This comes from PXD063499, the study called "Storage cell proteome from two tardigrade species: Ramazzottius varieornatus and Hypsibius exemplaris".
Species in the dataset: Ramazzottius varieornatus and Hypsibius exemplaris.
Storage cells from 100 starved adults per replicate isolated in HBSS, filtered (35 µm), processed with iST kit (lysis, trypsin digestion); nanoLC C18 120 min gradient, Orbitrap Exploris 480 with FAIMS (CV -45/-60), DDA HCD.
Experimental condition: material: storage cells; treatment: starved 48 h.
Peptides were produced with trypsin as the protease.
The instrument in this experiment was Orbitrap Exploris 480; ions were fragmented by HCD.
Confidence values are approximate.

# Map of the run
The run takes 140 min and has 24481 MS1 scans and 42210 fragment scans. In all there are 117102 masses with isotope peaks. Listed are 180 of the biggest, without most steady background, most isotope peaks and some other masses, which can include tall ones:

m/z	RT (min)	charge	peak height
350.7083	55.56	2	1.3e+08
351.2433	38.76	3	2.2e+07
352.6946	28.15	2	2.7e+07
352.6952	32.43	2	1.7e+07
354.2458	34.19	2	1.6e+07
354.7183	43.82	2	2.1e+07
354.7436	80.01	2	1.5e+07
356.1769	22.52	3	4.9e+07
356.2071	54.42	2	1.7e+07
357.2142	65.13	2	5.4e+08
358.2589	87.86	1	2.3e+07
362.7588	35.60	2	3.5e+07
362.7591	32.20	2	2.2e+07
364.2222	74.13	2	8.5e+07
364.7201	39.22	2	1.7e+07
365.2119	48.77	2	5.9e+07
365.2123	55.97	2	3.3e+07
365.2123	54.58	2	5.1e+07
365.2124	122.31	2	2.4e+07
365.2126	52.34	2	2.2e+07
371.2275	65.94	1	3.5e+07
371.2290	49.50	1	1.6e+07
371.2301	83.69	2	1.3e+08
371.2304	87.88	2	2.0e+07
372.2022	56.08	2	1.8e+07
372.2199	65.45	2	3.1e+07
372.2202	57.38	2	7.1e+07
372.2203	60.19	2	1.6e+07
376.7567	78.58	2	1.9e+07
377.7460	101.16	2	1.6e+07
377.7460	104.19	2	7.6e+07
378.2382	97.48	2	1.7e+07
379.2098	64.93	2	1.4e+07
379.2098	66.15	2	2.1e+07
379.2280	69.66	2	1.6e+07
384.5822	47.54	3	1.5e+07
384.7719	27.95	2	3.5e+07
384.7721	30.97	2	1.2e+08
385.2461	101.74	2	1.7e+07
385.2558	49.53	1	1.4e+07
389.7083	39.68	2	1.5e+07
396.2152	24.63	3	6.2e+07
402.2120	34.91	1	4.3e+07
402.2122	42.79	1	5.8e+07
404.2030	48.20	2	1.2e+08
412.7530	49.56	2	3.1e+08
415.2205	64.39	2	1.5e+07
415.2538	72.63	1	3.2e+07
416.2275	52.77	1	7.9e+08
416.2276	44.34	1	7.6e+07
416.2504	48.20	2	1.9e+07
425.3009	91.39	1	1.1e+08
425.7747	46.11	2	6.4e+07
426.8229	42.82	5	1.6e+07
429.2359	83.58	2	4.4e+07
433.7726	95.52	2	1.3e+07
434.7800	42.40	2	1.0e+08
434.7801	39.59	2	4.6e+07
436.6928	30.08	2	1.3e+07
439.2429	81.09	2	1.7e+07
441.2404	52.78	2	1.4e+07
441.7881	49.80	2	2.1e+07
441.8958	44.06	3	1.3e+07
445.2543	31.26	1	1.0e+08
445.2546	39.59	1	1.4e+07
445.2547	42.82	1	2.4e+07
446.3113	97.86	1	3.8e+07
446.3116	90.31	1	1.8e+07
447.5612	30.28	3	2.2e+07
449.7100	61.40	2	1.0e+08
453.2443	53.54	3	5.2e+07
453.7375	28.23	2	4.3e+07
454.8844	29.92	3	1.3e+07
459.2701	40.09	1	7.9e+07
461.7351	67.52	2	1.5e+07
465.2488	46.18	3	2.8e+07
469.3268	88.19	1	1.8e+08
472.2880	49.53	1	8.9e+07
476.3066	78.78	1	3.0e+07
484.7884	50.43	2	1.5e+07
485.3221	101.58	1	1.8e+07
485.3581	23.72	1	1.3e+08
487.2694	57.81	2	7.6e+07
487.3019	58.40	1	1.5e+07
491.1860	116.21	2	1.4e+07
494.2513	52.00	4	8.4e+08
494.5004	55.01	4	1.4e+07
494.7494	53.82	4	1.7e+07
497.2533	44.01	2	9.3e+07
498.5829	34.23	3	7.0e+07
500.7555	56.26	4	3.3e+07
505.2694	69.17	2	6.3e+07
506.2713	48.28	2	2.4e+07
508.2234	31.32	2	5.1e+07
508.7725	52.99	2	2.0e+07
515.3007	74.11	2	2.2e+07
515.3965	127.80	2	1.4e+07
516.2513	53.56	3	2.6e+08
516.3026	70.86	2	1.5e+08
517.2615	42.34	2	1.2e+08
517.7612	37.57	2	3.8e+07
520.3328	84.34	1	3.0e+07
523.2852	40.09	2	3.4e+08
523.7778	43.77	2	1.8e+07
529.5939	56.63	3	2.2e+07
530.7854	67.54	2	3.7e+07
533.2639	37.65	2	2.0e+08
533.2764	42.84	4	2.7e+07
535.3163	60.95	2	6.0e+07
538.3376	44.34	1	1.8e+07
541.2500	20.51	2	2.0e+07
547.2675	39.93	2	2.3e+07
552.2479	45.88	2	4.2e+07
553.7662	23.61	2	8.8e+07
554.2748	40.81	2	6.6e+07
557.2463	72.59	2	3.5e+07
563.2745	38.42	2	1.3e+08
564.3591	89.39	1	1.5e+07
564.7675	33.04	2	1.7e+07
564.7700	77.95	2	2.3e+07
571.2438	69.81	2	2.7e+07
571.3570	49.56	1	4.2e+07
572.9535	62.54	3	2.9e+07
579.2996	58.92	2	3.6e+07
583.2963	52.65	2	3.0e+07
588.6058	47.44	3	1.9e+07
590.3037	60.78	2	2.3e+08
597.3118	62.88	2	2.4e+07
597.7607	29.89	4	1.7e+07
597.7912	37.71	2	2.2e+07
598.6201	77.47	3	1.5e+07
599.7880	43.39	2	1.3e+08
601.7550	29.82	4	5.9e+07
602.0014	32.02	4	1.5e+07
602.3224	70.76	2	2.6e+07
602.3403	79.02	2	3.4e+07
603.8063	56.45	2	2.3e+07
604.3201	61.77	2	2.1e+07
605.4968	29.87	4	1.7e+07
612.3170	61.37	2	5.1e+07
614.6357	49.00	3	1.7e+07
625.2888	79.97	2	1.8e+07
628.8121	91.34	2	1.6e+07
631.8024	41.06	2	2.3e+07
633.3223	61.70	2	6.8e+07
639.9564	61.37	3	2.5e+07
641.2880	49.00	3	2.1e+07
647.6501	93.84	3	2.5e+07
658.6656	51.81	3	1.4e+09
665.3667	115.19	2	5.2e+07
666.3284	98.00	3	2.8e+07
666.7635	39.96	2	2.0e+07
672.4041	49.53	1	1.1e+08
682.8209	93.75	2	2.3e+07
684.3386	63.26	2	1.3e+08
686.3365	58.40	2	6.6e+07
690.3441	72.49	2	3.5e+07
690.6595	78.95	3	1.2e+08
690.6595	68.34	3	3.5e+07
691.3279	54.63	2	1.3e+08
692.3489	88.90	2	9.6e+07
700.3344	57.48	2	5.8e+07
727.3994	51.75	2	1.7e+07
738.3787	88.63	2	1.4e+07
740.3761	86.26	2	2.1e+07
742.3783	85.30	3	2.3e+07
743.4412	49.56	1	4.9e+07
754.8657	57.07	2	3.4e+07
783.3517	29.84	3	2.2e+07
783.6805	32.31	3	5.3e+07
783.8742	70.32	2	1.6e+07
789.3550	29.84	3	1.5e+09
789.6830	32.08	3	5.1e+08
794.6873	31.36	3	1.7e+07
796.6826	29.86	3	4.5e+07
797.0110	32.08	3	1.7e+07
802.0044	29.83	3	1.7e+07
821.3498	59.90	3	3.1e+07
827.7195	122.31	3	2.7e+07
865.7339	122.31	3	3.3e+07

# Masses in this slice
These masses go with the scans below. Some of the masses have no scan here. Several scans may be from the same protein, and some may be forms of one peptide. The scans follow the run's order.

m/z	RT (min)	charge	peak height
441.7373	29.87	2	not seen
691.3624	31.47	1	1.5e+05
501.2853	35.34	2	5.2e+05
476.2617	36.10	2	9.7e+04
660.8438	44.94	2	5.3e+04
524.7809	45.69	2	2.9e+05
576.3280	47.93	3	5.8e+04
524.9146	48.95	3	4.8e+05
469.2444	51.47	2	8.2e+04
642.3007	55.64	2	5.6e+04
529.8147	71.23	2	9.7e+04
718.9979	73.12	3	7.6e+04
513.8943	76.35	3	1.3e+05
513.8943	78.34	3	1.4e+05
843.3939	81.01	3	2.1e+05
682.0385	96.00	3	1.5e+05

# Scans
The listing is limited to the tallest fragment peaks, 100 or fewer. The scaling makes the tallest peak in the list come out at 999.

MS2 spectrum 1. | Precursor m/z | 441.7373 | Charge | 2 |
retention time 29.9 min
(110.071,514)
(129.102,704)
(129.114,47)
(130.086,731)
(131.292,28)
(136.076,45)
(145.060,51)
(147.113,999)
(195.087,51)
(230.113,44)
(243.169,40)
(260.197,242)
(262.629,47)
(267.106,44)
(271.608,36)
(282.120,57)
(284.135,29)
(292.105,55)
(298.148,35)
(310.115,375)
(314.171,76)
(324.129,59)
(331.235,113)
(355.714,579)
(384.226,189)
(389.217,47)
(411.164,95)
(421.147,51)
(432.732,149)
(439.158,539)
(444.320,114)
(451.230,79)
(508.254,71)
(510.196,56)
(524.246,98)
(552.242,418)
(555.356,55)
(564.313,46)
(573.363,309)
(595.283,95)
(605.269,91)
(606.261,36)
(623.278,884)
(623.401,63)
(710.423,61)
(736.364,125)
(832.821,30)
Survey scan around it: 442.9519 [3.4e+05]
Putative peptide: DGHEIALK (confident, 99%)
Peak identities:
147.113: y1
260.197: y2
331.235: y3
444.320: y4
573.363: y5
710.423: y6
355.714: y6²⁺
384.226: y7²⁺
310.115: b3
439.158: b4
552.242: b5
623.278: b6
736.364: b7
129.102: y1-H2O
130.086: y1-NH3
243.169: y2-NH3
555.356: y5-H2O
292.105: b3-H2O
421.147: b4-H2O
605.269: b6-H2O
145.060: a2
282.120: a3
411.164: a4
524.246: a5
595.283: a6
432.732: precursor-H2O²⁺
195.087: internal GH
314.171: internal EIA
324.129: internal GHE
451.230: internal HEIA
110.071: imm H

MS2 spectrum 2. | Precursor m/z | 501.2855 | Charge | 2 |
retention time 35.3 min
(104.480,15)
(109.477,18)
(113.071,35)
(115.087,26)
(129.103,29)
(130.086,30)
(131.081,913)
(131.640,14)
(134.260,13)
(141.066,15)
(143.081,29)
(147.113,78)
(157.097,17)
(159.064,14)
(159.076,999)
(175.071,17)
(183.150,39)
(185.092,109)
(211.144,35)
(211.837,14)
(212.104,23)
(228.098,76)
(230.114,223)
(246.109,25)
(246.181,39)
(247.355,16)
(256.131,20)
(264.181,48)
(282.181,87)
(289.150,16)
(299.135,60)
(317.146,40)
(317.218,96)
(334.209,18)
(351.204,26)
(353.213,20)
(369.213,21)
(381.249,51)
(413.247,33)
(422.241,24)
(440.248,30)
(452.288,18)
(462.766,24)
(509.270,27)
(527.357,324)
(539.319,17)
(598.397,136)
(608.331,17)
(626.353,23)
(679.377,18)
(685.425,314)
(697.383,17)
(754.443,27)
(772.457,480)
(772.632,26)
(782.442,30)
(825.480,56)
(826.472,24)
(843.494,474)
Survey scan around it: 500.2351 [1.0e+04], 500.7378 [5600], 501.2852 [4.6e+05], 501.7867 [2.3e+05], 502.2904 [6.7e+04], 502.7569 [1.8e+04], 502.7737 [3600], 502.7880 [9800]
Putative peptide: SAASSAPIAVK (confident, 99%)
Peak identities:
147.113: y1
246.181: y2
317.218: y3
527.357: y5
264.181: y5²⁺
598.397: y6
685.425: y7
772.457: y8
843.494: y9
159.076: b2
230.114: b3
317.146: b4
129.103: y1-H2O
130.086: y1-NH3
334.209: y7-H2O²⁺
754.443: y8-H2O
825.480: y9-H2O
826.472: y9-NH3
413.247: y9-H2O²⁺
141.066: b2-H2O
212.104: b3-H2O
299.135: b4-H2O
131.081: a2
289.150: a4
115.087: internal AA-CO
143.081: internal AA
175.071: internal SS
183.150: internal PI-CO
211.144: internal PI
228.098: internal ASS-H2O
246.109: internal ASS
256.131: internal SAP
282.181: internal API
369.213: internal SAPI
381.249: internal PIAV

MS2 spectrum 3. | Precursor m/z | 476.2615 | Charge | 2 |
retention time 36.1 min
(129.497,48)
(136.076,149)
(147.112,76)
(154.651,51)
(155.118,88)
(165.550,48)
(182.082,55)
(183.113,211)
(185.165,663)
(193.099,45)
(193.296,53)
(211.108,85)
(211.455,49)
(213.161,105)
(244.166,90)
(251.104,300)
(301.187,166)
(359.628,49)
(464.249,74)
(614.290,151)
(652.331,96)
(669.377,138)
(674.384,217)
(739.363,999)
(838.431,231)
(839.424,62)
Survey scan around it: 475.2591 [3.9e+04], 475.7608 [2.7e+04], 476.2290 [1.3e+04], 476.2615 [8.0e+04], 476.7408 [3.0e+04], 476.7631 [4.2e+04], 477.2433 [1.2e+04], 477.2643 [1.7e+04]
Putative peptide: IVSTSYGPK (confident, 99%)
Peak identities:
147.112: y1
244.166: y2
301.187: y3
464.249: y4
652.331: y6
739.363: y7
838.431: y8
213.161: b2
185.165: a2
251.104: internal SY
136.076: imm Y

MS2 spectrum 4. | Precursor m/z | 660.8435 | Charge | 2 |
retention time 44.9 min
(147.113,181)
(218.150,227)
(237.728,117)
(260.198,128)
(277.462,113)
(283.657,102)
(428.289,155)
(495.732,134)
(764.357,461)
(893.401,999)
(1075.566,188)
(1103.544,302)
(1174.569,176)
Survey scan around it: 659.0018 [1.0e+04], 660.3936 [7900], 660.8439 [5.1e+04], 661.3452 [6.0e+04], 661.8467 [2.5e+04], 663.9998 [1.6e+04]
Putative peptide: RLSEYDEPLAK (confident, 99%)
Peak identities:
147.113: y1
218.150: y2
428.289: y4
764.357: b6
893.401: b7
495.732: b8²⁺
1103.544: b9
1174.569: b10

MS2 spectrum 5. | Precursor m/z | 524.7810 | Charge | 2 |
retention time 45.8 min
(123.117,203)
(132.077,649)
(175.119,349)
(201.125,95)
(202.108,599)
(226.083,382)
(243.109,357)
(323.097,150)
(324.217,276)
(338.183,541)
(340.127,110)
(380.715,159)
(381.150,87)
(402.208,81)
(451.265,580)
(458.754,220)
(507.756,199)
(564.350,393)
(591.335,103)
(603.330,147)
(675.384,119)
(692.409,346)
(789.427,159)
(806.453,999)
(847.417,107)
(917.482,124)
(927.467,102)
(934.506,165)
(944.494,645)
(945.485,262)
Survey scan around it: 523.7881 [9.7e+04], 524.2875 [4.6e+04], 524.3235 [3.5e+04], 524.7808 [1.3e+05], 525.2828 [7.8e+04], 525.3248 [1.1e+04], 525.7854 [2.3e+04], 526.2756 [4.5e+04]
Putative peptide: NQNQLLYR (confident, 99%)
Peak identities:
175.119: y1
338.183: y2
451.265: y3
564.350: y4
692.409: y5
806.453: y6
934.506: y7
243.109: b2
675.384: y5-NH3
789.427: y6-NH3
917.482: y7-NH3
226.083: b2-NH3
340.127: b3-NH3

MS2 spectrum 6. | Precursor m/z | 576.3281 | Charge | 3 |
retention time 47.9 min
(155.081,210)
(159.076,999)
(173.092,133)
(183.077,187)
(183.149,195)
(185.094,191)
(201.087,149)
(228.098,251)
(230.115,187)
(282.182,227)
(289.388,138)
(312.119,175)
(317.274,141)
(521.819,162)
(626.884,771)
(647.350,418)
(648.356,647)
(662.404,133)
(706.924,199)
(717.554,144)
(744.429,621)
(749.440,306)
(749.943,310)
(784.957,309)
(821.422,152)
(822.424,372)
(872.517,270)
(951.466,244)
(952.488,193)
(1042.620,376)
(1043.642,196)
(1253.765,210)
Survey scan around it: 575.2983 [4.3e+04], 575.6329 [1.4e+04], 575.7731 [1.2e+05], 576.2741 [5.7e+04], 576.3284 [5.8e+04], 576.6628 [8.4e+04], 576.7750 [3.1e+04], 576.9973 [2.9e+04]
Relative to scan 2, this peptide measures about 725.41 Da heavier. Shared peaks include that scan's b2 and b3. Shifted by that mass, divided by the ion's charge: that scan's y1 to 872.517 (y8 here), y3 to 1042.620 (y10 here), y5²⁺ to 626.884 (y12²⁺ here).
Putative peptide: SAASSAPIAVKPVSSNIK (fairly confident, 90%)
Peak identities:
744.429: y7
872.517: y8
1042.620: y10
521.819: y10²⁺
626.884: y12²⁺
662.404: y13²⁺
749.440: y15²⁺
784.957: y16²⁺
159.076: b2
230.115: b3
282.182: internal API
749.943: y15²⁺ iso1

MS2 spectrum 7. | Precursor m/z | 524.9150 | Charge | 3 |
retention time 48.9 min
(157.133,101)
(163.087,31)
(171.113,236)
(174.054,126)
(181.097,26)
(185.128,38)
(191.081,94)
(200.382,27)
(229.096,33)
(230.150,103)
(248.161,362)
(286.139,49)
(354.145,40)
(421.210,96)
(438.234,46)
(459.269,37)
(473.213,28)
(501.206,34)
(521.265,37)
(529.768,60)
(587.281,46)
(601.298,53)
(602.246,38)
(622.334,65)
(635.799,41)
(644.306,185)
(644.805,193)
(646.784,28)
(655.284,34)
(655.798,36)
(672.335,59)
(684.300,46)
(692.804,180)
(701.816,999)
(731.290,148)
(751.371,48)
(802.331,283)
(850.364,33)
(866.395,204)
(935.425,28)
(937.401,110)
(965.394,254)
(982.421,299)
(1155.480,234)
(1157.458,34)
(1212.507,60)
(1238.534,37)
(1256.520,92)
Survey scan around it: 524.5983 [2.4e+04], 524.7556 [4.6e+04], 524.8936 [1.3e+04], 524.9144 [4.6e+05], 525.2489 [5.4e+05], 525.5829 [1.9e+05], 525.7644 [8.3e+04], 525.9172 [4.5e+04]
Putative peptide: GIDNDRTEAYW[+3.9949]TK (fairly confident, 90%)
Peak identities:
248.161: y2
438.234: y3
601.298: y4
672.335: y5
529.768: y8²⁺
587.281: y9²⁺
644.306: y10²⁺
701.816: y11²⁺
171.113: b2
286.139: b3
230.150: y2-H2O
421.210: y3-NH3
692.804: y11-H2O²⁺
354.145: internal YW[+3.9949]
501.206: internal DNDR
644.805: y10²⁺ iso1

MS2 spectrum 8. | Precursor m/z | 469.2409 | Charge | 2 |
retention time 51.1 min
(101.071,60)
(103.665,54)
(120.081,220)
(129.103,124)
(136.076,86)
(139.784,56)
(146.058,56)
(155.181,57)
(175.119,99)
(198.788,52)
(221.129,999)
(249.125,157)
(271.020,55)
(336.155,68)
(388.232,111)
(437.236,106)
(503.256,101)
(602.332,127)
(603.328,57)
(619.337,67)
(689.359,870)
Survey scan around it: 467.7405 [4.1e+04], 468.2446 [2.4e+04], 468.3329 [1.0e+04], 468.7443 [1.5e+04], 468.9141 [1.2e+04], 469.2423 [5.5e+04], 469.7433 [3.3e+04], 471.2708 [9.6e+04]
Putative peptide: TFSVDNVR (confident, 99%)
Peak identities:
175.119: y1
388.232: y3
503.256: y4
602.332: y5
689.359: y6
249.125: b2
336.155: b3
221.129: a2
120.081: imm F

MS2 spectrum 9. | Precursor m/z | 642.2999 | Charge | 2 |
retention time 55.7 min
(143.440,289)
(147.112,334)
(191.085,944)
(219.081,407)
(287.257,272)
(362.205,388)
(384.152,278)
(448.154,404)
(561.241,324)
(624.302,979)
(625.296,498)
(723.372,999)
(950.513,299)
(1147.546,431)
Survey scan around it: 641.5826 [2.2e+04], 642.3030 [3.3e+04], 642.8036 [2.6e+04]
Putative peptide: M[+15.9949]ADNIVFDSQK (confident, 99%)
Peak identities:
147.112: y1
362.205: y3
624.302: y5
723.372: y6
950.513: y8
219.081: b2
448.154: b4
561.241: b5
384.152: b4-CH4SO
191.085: a2

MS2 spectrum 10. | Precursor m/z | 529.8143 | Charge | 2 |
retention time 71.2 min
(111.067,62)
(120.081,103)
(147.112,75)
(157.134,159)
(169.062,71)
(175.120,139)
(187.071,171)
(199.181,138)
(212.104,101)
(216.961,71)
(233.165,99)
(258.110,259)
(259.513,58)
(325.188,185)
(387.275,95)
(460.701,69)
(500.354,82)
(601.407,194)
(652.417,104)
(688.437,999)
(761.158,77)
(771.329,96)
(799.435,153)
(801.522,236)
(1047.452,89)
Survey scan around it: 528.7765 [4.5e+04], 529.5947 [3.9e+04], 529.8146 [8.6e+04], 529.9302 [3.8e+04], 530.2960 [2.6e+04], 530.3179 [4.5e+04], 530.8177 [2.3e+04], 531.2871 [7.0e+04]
Putative peptide: EGAISTIVLR (confident, 99%)
Peak identities:
175.120: y1
387.275: y3
500.354: y4
601.407: y5
688.437: y6
801.522: y7
187.071: b2
258.110: b3
169.062: b2-H2O

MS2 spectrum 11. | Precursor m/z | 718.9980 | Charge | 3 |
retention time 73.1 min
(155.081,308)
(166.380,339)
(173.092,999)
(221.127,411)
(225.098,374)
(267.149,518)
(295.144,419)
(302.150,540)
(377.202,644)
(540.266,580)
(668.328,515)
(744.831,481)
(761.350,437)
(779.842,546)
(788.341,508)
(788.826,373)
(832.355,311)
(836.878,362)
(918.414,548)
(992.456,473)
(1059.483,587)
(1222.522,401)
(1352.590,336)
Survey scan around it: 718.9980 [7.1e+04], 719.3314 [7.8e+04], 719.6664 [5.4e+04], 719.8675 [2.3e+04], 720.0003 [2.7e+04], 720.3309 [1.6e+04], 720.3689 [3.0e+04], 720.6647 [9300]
Putative peptide: ATFFISHEYNNYQYTEK (confident, 99%)
Peak identities:
377.202: y3
540.266: y4
668.328: y5
1059.483: y8
1222.522: y9
744.831: y11²⁺
788.341: y12²⁺
918.414: y14²⁺
173.092: b2
155.081: b2-H2O
302.150: b3-H2O
225.098: internal SH
267.149: internal FF-CO
295.144: internal FF

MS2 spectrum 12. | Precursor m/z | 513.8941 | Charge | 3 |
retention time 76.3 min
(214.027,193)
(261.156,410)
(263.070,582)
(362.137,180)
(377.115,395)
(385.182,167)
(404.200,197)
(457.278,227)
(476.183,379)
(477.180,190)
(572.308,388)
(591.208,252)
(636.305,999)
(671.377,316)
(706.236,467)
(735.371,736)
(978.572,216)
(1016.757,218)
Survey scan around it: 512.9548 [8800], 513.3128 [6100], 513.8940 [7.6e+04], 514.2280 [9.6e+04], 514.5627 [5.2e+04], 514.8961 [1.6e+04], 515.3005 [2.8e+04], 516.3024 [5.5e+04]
Putative peptide: M[+15.9949]DNVDDVVDM[+15.9949]LNK (confident, 99%)
Peak identities:
261.156: y2
636.305: y5
735.371: y6
263.070: b2
377.115: b3
476.183: b4
591.208: b5
706.236: b6
457.278: y4-CH4SO
572.308: y5-CH4SO
671.377: y6-CH4SO
362.137: internal VDM[+15.9949]

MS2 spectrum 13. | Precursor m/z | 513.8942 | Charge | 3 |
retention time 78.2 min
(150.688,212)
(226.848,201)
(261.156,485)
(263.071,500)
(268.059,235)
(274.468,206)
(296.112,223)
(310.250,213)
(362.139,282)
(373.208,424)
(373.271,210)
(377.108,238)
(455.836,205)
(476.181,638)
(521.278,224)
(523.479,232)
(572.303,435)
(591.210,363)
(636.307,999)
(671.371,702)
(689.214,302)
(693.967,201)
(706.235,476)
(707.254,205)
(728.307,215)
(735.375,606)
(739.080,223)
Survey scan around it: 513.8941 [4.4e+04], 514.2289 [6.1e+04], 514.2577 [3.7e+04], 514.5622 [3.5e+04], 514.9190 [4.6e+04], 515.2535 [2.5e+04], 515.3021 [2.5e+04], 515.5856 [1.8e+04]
The same precursor as scan 12, but 2 min later. Recurring here: scan 12's b2, b3, b4, b5, b6, y2, y5 and y6.
Putative peptide: M[+15.9949]DNVDDVVDM[+15.9949]LNK (confident, 99%)
Peak identities:
261.156: y2
521.278: y4
636.307: y5
735.375: y6
263.071: b2
377.108: b3
476.181: b4
591.210: b5
706.235: b6
572.303: y5-CH4SO
671.371: y6-CH4SO
689.214: b6-NH3
362.139: internal VDM[+15.9949]

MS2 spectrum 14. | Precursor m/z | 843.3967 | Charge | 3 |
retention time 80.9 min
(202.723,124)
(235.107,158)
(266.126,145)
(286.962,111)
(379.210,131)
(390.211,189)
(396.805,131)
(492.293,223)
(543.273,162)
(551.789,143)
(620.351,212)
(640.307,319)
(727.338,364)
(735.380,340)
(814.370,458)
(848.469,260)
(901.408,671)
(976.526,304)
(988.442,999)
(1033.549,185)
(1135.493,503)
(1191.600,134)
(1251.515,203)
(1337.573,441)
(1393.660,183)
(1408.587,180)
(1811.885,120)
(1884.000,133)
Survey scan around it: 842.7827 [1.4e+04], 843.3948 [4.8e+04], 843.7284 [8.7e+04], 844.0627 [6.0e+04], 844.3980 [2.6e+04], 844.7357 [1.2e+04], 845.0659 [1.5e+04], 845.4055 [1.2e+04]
Putative peptide: AGHLLQDLQGSASDFSSSSSYSQR (confident, 99%)
Peak identities:
390.211: y3
640.307: y5
727.338: y6
814.370: y7
901.408: y8
988.442: y9
1135.493: y10
1337.573: y12
1408.587: y13
266.126: b3
379.210: b4
492.293: b5
620.351: b6
735.380: b7
848.469: b8
976.526: b9
1033.549: b10
1191.600: b12
1393.660: b14
551.789: b11-H2O²⁺
235.107: internal FS

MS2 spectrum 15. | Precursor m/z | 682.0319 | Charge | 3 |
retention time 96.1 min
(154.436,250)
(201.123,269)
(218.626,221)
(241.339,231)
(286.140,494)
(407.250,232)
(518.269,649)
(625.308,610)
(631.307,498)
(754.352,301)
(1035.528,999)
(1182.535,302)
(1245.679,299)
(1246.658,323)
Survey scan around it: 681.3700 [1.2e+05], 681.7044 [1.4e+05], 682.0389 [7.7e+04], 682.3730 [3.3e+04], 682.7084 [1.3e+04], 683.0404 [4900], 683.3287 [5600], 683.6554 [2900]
Putative peptide: DGILTVEAPLPAIEPSEHR (fairly confident, 90%)
Peak identities:
625.308: y5
754.352: y6
1035.528: y9
518.269: y9²⁺
1245.679: y11
286.140: b3
201.123: internal TV

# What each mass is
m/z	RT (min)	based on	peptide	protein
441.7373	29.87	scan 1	DGHEIALK	Cullin-4 (A0A1W0WLY2)
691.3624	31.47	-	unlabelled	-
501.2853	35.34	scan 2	SAASSAPIAVK	Uncharacterized protein (A0A9X6NLA5)
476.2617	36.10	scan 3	IVSTSYGPK	T-complex protein 1 subunit theta (A0A1D1VR29)
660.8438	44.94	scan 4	RLSEYDEPLAK	Uncharacterized protein (A0A1W0X1F8)
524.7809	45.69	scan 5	NQNQLLYR	Cullin-4 (A0A1W0WLY2)
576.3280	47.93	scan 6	SAASSAPIAVKPVSSNIK	Uncharacterized protein (A0A9X6NLA5)
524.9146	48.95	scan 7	GIDNDRTEAYW[+3.9949]TK	Cullin-4 (A0A1W0WLY2)
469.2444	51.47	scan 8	TFSVDNVR	T-complex protein 1 subunit theta (A0A1D1VR29)
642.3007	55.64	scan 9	M[+15.9949]ADNIVFDSQK	Uncharacterized protein (A0A1W0X1F8)
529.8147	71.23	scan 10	EGAISTIVLR	T-complex protein 1 subunit theta (A0A1D1VR29)
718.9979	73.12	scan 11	ATFFISHEYNNYQYTEK	Cullin-4 (A0A1W0WLY2)
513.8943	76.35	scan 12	M[+15.9949]DNVDDVVDM[+15.9949]LNK	Cullin-4 (A0A1W0WLY2)
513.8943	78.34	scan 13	M[+15.9949]DNVDDVVDM[+15.9949]LNK	Cullin-4 (A0A1W0WLY2)
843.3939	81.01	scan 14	AGHLLQDLQGSASDFSSSSSYSQR	Uncharacterized protein (A0A1D1VM12)
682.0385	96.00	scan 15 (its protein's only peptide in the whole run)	DGILTVEAPLPAIEPSEHR	SHSP domain-containing protein (A0A1W0X6V9) (rests on one peptide)

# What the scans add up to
- Scans 1, 5, 7, 11, 12 and 13: 5 peptides of Cullin-4 (BV898_09705, A0A1W0WLY2). These scans cover residues 991-998, 1191-1207, 1211-1231 and 1353-1365 of its 1490 residues.
- Scans 2 and 6: 2 peptides of Uncharacterized protein (BV898_16069, A0A9X6NLA5). These scans cover residues 90-107 of its 295 residues.
- Scans 3, 8 and 10: 3 peptides of T-complex protein 1 subunit theta (RvY_14380-1, A0A1D1VR29, Ramazzottius varieornatus). These scans cover residues 42-50, 197-204 and 370-379 of its 546 residues.
- Scans 4 and 9: 2 peptides of Uncharacterized protein (BV898_04803, A0A1W0X1F8). These scans cover residues 185-195 and 211-221 of its 576 residues.